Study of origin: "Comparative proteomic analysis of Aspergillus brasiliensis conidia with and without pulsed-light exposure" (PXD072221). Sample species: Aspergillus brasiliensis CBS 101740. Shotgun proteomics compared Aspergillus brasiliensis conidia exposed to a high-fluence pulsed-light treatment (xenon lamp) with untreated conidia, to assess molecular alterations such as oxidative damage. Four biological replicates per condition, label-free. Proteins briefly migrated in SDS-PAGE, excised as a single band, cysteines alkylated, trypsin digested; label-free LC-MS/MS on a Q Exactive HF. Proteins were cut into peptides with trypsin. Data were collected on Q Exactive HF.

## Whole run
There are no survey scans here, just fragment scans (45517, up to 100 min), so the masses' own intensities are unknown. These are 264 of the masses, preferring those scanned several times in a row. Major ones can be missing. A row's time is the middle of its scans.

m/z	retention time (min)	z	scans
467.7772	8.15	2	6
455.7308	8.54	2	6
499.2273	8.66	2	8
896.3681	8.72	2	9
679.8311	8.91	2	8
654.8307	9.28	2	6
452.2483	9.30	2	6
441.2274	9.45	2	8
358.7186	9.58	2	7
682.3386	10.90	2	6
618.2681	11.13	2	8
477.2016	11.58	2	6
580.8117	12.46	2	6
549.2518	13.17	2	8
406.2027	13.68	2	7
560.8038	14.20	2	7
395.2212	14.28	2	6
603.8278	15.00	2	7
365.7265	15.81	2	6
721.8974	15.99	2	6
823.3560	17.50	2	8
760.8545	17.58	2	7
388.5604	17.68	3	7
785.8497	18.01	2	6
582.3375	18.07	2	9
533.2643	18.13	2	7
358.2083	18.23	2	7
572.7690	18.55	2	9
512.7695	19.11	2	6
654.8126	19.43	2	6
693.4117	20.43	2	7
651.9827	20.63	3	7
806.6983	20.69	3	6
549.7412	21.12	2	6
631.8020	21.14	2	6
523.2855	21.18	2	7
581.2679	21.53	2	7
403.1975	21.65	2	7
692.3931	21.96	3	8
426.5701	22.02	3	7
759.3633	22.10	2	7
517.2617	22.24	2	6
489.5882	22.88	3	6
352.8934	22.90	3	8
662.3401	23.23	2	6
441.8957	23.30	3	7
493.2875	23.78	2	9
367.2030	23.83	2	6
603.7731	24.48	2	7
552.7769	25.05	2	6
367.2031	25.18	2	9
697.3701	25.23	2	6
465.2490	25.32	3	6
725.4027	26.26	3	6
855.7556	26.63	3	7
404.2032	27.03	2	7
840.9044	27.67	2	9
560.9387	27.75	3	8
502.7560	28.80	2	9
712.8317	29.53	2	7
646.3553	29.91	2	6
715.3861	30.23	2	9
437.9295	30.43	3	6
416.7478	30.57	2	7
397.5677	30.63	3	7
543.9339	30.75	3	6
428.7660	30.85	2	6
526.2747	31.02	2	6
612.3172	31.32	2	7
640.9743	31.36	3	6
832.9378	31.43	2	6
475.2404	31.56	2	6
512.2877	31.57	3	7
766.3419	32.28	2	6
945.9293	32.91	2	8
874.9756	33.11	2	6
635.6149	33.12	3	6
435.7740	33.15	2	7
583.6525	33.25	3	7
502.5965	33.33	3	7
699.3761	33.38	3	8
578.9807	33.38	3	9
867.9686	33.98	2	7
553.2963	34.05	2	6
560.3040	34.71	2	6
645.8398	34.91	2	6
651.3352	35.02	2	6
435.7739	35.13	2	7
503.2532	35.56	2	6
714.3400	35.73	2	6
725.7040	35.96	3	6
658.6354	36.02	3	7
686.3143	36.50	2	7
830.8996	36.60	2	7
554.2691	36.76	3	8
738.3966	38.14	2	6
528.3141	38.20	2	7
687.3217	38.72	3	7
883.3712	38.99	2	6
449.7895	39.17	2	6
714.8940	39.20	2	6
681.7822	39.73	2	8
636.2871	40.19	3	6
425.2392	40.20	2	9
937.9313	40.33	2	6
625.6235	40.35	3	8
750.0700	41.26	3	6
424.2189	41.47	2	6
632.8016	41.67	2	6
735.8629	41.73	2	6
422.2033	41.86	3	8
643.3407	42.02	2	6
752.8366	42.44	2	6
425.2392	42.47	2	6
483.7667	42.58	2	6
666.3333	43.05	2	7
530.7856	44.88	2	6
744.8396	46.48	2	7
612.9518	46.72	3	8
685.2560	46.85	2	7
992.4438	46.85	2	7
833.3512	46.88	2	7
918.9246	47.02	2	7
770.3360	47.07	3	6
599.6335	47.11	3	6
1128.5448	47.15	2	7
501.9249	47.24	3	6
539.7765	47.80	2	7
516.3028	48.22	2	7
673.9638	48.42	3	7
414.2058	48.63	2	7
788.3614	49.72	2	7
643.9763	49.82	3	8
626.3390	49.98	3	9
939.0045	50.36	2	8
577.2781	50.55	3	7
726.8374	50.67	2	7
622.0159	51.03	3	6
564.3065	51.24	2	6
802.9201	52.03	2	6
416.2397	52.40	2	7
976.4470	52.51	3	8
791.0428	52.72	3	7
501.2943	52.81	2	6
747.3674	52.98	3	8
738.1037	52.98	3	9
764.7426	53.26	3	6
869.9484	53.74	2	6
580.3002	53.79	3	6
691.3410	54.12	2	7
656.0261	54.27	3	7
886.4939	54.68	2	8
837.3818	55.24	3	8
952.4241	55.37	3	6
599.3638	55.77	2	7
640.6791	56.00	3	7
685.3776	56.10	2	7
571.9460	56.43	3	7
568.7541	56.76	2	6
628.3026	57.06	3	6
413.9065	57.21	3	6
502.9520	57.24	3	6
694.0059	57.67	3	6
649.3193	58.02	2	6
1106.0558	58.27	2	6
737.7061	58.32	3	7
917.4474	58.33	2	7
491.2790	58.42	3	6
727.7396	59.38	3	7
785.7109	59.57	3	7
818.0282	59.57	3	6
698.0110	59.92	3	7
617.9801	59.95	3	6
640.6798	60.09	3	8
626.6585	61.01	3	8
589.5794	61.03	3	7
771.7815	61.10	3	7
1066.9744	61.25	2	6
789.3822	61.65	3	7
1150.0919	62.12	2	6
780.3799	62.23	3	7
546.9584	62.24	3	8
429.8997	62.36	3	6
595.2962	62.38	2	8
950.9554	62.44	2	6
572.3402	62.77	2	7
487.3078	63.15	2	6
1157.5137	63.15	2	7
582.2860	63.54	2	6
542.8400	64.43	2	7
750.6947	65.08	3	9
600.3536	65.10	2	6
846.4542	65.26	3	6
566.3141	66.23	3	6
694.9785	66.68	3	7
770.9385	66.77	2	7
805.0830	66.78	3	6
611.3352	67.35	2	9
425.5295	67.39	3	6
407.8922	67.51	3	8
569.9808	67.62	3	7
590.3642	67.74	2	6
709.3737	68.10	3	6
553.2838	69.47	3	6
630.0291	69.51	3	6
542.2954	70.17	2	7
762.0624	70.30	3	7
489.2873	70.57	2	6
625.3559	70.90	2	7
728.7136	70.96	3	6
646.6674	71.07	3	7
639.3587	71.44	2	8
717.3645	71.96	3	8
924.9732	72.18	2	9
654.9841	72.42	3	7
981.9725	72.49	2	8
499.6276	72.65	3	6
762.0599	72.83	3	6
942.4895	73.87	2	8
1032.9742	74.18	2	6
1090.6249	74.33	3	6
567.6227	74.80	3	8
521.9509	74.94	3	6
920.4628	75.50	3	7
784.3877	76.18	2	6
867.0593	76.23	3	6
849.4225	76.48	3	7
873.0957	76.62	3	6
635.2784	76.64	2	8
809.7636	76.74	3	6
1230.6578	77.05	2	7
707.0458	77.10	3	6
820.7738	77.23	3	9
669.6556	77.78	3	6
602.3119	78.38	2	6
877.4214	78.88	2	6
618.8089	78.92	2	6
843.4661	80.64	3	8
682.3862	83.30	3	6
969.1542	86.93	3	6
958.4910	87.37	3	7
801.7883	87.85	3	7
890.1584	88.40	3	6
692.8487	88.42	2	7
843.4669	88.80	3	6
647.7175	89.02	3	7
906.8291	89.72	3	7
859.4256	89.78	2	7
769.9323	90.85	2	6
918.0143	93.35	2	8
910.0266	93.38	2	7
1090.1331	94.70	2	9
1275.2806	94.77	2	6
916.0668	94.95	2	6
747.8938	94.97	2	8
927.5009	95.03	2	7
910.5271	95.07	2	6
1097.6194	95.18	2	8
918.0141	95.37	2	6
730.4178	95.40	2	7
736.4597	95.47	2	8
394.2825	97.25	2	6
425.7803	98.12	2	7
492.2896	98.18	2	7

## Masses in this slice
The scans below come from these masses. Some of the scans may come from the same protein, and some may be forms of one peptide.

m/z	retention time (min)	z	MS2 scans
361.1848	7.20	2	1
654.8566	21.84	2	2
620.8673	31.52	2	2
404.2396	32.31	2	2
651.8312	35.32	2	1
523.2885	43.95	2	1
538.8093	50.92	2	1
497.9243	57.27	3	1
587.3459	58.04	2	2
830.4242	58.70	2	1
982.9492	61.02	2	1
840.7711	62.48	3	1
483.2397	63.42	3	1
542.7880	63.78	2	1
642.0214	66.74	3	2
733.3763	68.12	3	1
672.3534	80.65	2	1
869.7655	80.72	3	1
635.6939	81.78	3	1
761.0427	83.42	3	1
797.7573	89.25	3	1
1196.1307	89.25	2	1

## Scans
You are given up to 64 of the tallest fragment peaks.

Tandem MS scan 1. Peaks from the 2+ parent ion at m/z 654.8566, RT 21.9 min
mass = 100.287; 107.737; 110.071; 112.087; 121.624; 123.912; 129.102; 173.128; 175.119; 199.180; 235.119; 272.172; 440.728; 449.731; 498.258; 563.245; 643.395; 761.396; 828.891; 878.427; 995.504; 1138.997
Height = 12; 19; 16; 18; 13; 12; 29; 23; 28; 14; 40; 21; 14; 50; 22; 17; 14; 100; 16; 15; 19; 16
Peak labels: 110.071 imm H; 112.087 imm R-NH3; 175.119 y(1); 199.180 a(2); 235.119 int PH; 272.172 y(2); 440.728 y(8)-H2O(2+); 449.731 y(8)(2+); 498.258 y(9)(2+); 761.396 y(7); 995.504 y(9)
Suggested sequence: LLSPHPAGTYPR, 0.90
Protein: Sialidase domain-containing protein (ASPBRDRAFT_50009, A0A1L9UZ85)

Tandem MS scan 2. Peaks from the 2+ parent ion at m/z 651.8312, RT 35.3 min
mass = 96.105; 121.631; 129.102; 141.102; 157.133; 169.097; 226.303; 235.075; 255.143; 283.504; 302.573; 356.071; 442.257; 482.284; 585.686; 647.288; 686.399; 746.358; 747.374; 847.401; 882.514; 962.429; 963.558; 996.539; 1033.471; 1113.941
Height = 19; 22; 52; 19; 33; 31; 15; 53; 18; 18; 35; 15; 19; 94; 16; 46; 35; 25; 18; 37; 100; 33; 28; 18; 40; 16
Peak labels: 129.102 a(2); 255.143 y(2)-NH3; 647.288 y(6); 746.358 y(7); 847.401 y(8); 962.429 y(9); 1033.471 y(10)
Suggested sequence: VGIADTVGC(+57.02)ASPR, 0.90
Protein: homocitrate synthase (ASPBRDRAFT_127426, A0A1L9UH27)

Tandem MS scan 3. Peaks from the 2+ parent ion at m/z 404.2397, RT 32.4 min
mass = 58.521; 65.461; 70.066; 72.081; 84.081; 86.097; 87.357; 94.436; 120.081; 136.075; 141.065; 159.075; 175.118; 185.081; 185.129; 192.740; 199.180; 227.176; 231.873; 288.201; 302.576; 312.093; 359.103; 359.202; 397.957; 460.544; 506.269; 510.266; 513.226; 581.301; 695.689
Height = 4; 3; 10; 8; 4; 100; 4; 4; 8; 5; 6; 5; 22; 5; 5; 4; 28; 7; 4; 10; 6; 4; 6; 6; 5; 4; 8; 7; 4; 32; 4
Peak labels: 86.097 imm L/I; 120.081 imm F; 141.065 int AS-H2O; 159.075 int AS; 175.118 y(1); 185.129 int LA; 199.180 a(2); 227.176 b(2); 510.266 y(4); 581.301 y(5)
Suggested sequence: ILASFTR, 0.25; else another sequence or form, 0.75
Protein: Sialidase domain-containing protein (ASPBRDRAFT_50009, A0A1L9UZ85), if the peptide is right

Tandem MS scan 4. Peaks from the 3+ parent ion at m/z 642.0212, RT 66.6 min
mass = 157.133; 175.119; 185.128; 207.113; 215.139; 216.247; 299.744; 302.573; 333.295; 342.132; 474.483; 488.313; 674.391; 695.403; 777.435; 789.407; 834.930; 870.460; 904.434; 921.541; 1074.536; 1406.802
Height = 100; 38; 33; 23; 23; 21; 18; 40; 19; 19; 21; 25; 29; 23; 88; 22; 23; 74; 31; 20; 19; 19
Peak labels: 157.133 a(2); 175.119 y(1); 185.128 b(2); 488.313 y(4); 674.391 y(6); 777.435 y(14)(2+); 789.407 y(7); 870.460 y(16)(2+); 904.434 y(8); 921.541 b(9); 1074.536 y(10)
Suggested sequence: ALADIRPIAVDDADSIIR, 0.99
Protein: homocitrate synthase (ASPBRDRAFT_127426, A0A1L9UH27)

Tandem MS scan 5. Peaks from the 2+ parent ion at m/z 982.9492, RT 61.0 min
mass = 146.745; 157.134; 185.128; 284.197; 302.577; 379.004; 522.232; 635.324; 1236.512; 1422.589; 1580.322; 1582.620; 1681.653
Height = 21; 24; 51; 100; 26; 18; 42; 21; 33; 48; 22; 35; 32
Peak labels: 157.134 a(2); 185.128 b(2); 284.197 b(3); 522.232 y(5); 635.324 y(6); 1422.589 y(13); 1582.620 y(14)
Suggested sequence: ALVVC(+57.02)GEEDLDEISC(+57.02)AGK, 0.90
Protein: Glycosyl transferase family 3 domain-containing protein (ASPBRDRAFT_193474, A0A1L9UT23)

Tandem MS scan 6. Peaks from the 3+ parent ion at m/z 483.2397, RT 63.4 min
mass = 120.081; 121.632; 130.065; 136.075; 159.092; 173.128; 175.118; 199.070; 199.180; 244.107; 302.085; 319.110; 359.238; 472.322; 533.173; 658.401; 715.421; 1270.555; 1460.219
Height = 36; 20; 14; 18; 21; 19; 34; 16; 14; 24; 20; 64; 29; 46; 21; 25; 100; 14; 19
Peak labels: none made
Suggested sequence: unidentified

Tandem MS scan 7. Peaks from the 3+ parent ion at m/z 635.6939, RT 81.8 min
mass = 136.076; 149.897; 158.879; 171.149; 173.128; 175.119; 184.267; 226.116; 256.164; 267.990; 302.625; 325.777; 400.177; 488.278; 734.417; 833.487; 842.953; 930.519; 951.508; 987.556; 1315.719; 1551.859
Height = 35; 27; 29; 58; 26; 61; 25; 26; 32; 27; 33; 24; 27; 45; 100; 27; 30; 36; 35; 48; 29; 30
Peak labels: 136.076 imm Y; 171.149 a(2); 175.119 y(1); 256.164 b(3); 488.278 y(4); 734.417 y(6); 833.487 y(7); 930.519 y(8); 987.556 y(9); 1315.719 y(12)
Suggested sequence: VVGVAYQSLGPVFVEALR with an M+1 precursor, 0.90
Protein: Glycosyl transferase family 3 domain-containing protein (ASPBRDRAFT_193474, A0A1L9UT23)

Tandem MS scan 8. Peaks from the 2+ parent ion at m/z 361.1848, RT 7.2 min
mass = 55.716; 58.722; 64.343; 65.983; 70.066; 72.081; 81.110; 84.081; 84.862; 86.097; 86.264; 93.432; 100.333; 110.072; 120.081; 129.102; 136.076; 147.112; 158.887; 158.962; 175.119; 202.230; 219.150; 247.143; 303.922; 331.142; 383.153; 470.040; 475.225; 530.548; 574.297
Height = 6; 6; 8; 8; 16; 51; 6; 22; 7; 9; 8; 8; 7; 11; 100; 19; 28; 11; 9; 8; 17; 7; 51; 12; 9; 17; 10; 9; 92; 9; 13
Peak labels: 72.081 imm V; 120.081 imm F; 175.119 y(1); 219.150 a(2); 247.143 b(2); 475.225 y(5); 574.297 y(6)
Suggested sequence: FVGGGER, 0.40; else another sequence or form, 0.60
Protein: Sialidase domain-containing protein (ASPBRDRAFT_50009, A0A1L9UZ85), if the peptide is right

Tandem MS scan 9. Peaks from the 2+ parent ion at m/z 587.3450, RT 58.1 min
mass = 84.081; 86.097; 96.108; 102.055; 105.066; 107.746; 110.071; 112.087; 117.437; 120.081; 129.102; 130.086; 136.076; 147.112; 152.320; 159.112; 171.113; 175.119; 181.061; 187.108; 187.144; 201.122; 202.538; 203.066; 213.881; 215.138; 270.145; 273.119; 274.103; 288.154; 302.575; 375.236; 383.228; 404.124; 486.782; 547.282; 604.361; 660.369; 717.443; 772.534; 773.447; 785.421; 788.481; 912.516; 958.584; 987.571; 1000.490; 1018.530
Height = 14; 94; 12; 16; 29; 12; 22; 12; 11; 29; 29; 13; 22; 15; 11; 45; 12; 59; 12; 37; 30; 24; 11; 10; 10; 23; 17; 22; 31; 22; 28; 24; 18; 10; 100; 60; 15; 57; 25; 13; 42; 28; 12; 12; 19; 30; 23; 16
Peak labels: 86.097 imm L/I; 112.087 imm R-NH3; 159.112 a(2); 171.113 int LG; 175.119 y(1); 187.108 b(2); 187.144 int TL-CO; 201.122 int VT; 215.138 int TL; 270.145 b(3)-H2O; 274.103 int GDT; 288.154 b(3); 375.236 y(3); 383.228 b(4)-H2O; 547.282 y(5); 660.369 y(6); 773.447 y(7); 987.571 y(9)
Suggested sequence: SVTLLLGDTVR, 0.99
Protein: Sulfate adenylyltransferase (MET3, A0A1L9V2V9)

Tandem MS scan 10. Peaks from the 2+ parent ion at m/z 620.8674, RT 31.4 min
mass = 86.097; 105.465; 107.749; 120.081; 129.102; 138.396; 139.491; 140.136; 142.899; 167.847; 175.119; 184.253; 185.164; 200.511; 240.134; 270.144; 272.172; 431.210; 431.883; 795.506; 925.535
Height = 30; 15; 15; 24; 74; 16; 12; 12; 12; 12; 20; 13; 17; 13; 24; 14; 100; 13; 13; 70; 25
Peak labels: none made
Suggested sequence: no reliable match

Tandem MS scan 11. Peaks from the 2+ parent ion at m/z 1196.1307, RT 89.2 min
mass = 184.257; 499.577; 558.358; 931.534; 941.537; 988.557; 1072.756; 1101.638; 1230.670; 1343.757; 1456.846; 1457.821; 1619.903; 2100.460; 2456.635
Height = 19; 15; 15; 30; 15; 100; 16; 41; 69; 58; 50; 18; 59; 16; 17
Peak labels: 931.534 y(9); 988.557 y(10); 1101.638 y(11); 1230.670 y(12); 1343.757 y(13); 1456.846 y(14); 1619.903 y(15)
Suggested sequence: GTGDIDNVYLLEIGPGTVLAAFR, 0.90
Protein: Sialidase domain-containing protein (ASPBRDRAFT_50009, A0A1L9UZ85)

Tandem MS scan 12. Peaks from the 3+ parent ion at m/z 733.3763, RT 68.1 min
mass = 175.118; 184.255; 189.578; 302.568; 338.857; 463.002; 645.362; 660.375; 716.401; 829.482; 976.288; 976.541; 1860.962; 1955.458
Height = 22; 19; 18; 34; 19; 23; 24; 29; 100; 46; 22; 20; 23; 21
Peak labels: 175.118 y(1); 645.362 y(6); 716.401 y(7); 829.482 y(8); 976.541 y(9)
Suggested sequence: SVQAQYNTDVNFIASQAIAR with an M+2 precursor, 0.90
Protein: Pre-mRNA-splicing factor SYF1 (ASPBRDRAFT_199311, A0A1L9U973)

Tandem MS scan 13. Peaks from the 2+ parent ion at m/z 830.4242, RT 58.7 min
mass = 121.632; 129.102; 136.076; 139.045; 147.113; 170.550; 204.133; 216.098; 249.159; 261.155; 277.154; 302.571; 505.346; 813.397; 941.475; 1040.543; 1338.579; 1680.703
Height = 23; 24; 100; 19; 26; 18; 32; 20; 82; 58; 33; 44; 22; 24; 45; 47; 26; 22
Peak labels: 129.102 y(1)-H2O; 136.076 imm Y; 147.113 y(1); 204.133 y(2); 216.098 int NT; 249.159 a(2); 261.155 y(3); 277.154 b(2); 941.475 y(8); 1040.543 y(9)
Suggested sequence: YLNTQVQEFYIGGK, 0.90
Protein: Sulfate adenylyltransferase (MET3, A0A1L9V2V9)

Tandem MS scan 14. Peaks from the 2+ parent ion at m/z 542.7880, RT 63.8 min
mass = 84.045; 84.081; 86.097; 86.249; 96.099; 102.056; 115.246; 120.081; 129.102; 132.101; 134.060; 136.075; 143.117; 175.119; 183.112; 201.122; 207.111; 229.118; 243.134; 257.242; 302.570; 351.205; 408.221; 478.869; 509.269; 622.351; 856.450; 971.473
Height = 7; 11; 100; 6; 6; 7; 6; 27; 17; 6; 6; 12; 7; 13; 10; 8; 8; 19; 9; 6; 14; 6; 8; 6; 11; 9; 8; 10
Peak labels: 84.081 imm K-NH3; 86.097 imm L/I; 120.081 imm F; 129.102 y(1)-H2O; 201.122 a(2); 229.118 b(2); 408.221 y(4); 509.269 y(5); 622.351 y(6); 856.450 y(8); 971.473 y(9)
Suggested sequence: IDSFLTGFGK, 0.99
Protein: A-pheromone processing metallopeptidase Ste23 (ASPBRDRAFT_30457, A0A1L9UK88)

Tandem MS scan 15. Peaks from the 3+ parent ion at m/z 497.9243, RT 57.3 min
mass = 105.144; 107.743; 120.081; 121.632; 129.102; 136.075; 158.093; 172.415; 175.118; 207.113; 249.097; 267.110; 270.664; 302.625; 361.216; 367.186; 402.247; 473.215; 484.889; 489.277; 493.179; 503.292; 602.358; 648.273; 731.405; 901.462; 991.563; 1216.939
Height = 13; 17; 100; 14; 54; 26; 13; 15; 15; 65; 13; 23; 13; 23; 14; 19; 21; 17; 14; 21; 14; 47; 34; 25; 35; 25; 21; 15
Peak labels: 120.081 imm F; 207.113 a(2); 249.097 int EH-H2O; 267.110 int EH; 402.247 y(3); 503.292 y(4); 602.358 y(5); 648.273 b(5); 731.405 y(6); 991.563 y(8)
Suggested sequence: SFEHFIEVTNRL, 0.99
Protein: Glycosyl transferase family 3 domain-containing protein (ASPBRDRAFT_193474, A0A1L9UT23)

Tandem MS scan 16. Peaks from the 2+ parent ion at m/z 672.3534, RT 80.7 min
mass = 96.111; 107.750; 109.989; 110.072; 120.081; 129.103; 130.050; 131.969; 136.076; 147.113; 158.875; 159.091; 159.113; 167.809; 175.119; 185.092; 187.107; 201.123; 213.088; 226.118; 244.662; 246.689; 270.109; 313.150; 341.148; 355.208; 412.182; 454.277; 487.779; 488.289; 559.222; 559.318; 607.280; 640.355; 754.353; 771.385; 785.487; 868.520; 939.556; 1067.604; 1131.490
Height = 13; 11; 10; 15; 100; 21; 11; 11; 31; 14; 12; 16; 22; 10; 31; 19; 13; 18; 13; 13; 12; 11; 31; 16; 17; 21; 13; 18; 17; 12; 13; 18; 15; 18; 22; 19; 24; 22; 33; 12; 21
Peak labels: 175.119 y(1); 185.092 a(2); 213.088 b(2); 226.118 int PGA; 270.109 b(3); 313.150 a(4); 341.148 b(4); 412.182 b(5); 488.289 y(4); 559.222 b(6); 559.318 y(5); 785.487 y(7)
Suggested sequence: DPGAAM(+15.99)ILAELAR, 0.99
Protein: methylmalonate-semialdehyde dehydrogenase (CoA acylating) (ASPBRDRAFT_39874, A0A1L9USJ9)
Probably co-isolated: DRFSTFFDDLMWVHAK [z=3] - 147.113 y(1); 355.208 y(3); 454.277 y(4); 640.355 y(5); 754.353 b(6)

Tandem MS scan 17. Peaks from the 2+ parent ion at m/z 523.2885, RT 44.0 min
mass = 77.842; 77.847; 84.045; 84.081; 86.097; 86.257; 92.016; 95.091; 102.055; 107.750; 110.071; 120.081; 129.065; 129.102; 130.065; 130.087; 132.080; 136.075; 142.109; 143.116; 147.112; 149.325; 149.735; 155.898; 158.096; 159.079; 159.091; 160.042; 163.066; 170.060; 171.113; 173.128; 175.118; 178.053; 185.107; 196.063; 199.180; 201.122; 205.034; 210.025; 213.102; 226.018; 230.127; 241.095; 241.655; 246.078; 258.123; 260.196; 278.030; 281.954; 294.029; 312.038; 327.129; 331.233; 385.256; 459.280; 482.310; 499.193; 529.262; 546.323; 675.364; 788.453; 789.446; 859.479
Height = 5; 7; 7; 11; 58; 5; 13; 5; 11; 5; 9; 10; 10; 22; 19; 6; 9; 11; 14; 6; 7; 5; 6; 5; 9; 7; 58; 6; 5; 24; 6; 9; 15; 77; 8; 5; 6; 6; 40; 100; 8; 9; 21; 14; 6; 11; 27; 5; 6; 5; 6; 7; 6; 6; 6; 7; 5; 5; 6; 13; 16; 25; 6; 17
Peak labels: 84.045 imm E-H2O; 84.081 imm K-NH3; 86.097 imm L/I; 102.055 imm E; 129.102 y(1)-H2O; 130.087 y(1)-NH3; 147.112 y(1); 159.091 imm W; 230.127 a(2); 258.123 b(2); 260.196 y(2); 331.233 y(3); 546.323 y(6); 675.364 y(7); 788.453 y(8); 859.479 y(9)
Suggested sequence: WAIESGAALK, 0.99
Protein: Glycosyl transferase family 3 domain-containing protein (ASPBRDRAFT_193474, A0A1L9UT23)

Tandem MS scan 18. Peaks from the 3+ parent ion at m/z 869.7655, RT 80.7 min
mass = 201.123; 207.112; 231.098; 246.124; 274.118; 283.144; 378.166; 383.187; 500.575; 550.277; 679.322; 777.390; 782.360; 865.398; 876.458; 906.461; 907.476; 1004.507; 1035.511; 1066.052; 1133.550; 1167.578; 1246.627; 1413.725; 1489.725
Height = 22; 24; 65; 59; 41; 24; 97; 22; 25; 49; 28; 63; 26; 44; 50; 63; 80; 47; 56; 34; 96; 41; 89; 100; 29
Peak labels: 246.124 a(2); 274.118 b(2); 550.277 y(4); 679.322 y(5); 777.390 b(15)-H2O(2+); 865.398 b(8); 1035.511 y(8); 1413.725 y(12)
Suggested sequence: SWSFASQAAEKPAPLGIWEPFMR with an M+1 precursor, 0.55; else SWSFASQ(+0.98)AAEKPAPLGIWEPFMR, 0.30
Protein: Sialidase domain-containing protein (ASPBRDRAFT_50009, A0A1L9UZ85)

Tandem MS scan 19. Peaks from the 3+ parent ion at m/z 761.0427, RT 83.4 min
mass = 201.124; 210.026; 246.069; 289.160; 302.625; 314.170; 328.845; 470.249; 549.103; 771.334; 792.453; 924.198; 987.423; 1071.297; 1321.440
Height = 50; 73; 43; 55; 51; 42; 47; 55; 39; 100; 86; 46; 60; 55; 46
Peak labels: 201.124 b(2); 289.160 y(2); 771.334 y(6); 792.453 b(7); 987.423 y(8)
Suggested sequence: SIVHEIILM(+15.99)LESEGYFDRN, 0.90
Protein: Sulfate adenylyltransferase (MET3, A0A1L9V2V9)

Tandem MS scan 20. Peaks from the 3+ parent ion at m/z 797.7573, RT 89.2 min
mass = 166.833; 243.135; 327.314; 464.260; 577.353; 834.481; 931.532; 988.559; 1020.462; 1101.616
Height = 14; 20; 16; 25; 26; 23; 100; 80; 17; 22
Peak labels: 243.135 int LE; 464.260 y(4); 834.481 y(8); 931.532 y(9); 988.559 y(10)
Suggested sequence: GTGDIDNVYLLEIGPGTVLAAFR, 0.60; else another sequence or form, 0.40
Protein: Sialidase domain-containing protein (ASPBRDRAFT_50009, A0A1L9UZ85), if the peptide is right

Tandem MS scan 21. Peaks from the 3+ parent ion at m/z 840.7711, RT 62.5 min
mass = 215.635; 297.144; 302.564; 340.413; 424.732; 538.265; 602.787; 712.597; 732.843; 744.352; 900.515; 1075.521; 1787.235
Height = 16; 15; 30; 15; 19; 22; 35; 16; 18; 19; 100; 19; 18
Peak labels: 538.265 b(10)(2+); 602.787 b(11)(2+); 744.352 b(14)-H2O(2+); 900.515 y(8); 1075.521 b(10)
Suggested sequence: DAPRHDQLAAEAETLPALTLTER with an M+2 precursor, 0.60; else another sequence or form, 0.40
Protein: Sulfate adenylyltransferase (MET3, A0A1L9V2V9), if the peptide is right

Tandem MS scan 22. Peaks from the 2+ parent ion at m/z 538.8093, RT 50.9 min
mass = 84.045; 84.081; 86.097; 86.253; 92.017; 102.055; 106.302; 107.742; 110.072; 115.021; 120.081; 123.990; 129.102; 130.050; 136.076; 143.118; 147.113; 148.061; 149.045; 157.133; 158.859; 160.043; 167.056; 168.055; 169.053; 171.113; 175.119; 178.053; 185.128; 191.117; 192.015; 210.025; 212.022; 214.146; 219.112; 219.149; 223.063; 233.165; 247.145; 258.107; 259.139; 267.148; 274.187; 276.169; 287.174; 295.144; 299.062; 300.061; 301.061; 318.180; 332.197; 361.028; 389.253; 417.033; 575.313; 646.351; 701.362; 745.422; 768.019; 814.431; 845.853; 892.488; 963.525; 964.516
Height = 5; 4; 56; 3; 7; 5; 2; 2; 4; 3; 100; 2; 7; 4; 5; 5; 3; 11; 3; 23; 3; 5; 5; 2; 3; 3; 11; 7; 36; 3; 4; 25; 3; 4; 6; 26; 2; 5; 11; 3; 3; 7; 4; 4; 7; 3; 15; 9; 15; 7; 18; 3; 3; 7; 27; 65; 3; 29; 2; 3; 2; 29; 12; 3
Peak labels: 84.045 imm E-H2O; 86.097 imm L/I; 102.055 imm E; 120.081 imm F; 143.118 int VA-CO; 157.133 a(2); 171.113 int VA; 175.119 y(1); 185.128 b(2); 191.117 int AF-CO; 219.112 int AF; 219.149 int FV-CO; 247.145 int FV; 258.107 int AGE; 259.139 y(2)-NH3; 276.169 y(2); 318.180 int AFV; 332.197 b(3); 389.253 y(3); 575.313 y(5); 646.351 y(6); 745.422 y(7); 892.488 y(8); 963.525 y(9)
Suggested sequence: IAFVAGELTR, 0.99
Protein: Sulfate adenylyltransferase (MET3, A0A1L9V2V9)

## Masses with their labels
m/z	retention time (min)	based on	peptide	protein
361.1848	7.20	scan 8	FVGGGER (only a guess)	Sialidase domain-containing protein (A0A1L9UZ85), if the peptide is right
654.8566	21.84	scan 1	LLSPHPAGTYPR	Sialidase domain-containing protein (A0A1L9UZ85)
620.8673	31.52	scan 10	no label	-
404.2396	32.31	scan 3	ILASFTR (only a guess)	Sialidase domain-containing protein (A0A1L9UZ85), if the peptide is right
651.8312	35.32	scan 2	VGIADTVGC(+57.02)ASPR	homocitrate synthase (A0A1L9UH27)
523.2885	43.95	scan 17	WAIESGAALK	Glycosyl transferase family 3 domain-containing protein (A0A1L9UT23)
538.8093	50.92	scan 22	IAFVAGELTR	MET3
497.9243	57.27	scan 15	SFEHFIEVTNRL	Glycosyl transferase family 3 domain-containing protein (A0A1L9UT23)
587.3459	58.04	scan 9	SVTLLLGDTVR	MET3
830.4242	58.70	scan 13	YLNTQVQEFYIGGK	MET3
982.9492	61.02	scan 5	ALVVC(+57.02)GEEDLDEISC(+57.02)AGK	Glycosyl transferase family 3 domain-containing protein (A0A1L9UT23)
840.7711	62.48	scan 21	DAPRHDQLAAEAETLPALTLTER with an M+2 precursor (uncertain)	MET3, if the peptide is right
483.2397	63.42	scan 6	no label	-
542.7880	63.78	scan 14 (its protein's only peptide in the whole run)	IDSFLTGFGK	A-pheromone processing metallopeptidase Ste23 (A0A1L9UK88) (rests on one peptide)
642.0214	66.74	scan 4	ALADIRPIAVDDADSIIR	homocitrate synthase (A0A1L9UH27)
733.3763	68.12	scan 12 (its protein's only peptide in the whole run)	SVQAQYNTDVNFIASQAIAR with an M+2 precursor	Pre-mRNA-splicing factor SYF1 (A0A1L9U973) (rests on one peptide)
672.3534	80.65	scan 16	DPGAAM(+15.99)ILAELAR	methylmalonate-semialdehyde dehydrogenase (CoA acylating) (A0A1L9USJ9)
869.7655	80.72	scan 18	SWSFASQAAEKPAPLGIWEPFMR with an M+1 precursor (uncertain)	Sialidase domain-containing protein (A0A1L9UZ85)
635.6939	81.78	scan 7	VVGVAYQSLGPVFVEALR with an M+1 precursor	Glycosyl transferase family 3 domain-containing protein (A0A1L9UT23)
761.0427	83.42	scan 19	SIVHEIILM(+15.99)LESEGYFDRN	MET3
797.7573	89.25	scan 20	GTGDIDNVYLLEIGPGTVLAAFR (uncertain)	Sialidase domain-containing protein (A0A1L9UZ85), if the peptide is right
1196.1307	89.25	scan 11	GTGDIDNVYLLEIGPGTVLAAFR	Sialidase domain-containing protein (A0A1L9UZ85)

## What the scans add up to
- Scans 1, 11 and 18: 3 peptides of Sialidase domain-containing protein (ASPBRDRAFT_50009, A0A1L9UZ85). These scans cover residues 53-64, 109-131 and 156-178 of its 378 residues. Scans 3, 8 and 20 may belong here too.
- Scans 2 and 4: 2 peptides of homocitrate synthase (ASPBRDRAFT_127426, A0A1L9UH27). These scans cover residues 222-234 and 413-430 of its 468 residues.
- Scans 5, 7, 15 and 17: 4 peptides of Glycosyl transferase family 3 domain-containing protein (ASPBRDRAFT_193474, A0A1L9UT23). These scans cover residues 230-247, 254-271 and 407-428 of its 428 residues.
- Scans 9, 13, 19 and 22: 4 peptides of Sulfate adenylyltransferase (MET3, A0A1L9V2V9). These scans cover residues 146-159, 427-437, 458-467 and 556-574 of its 574 residues. Scan 21 may belong here too.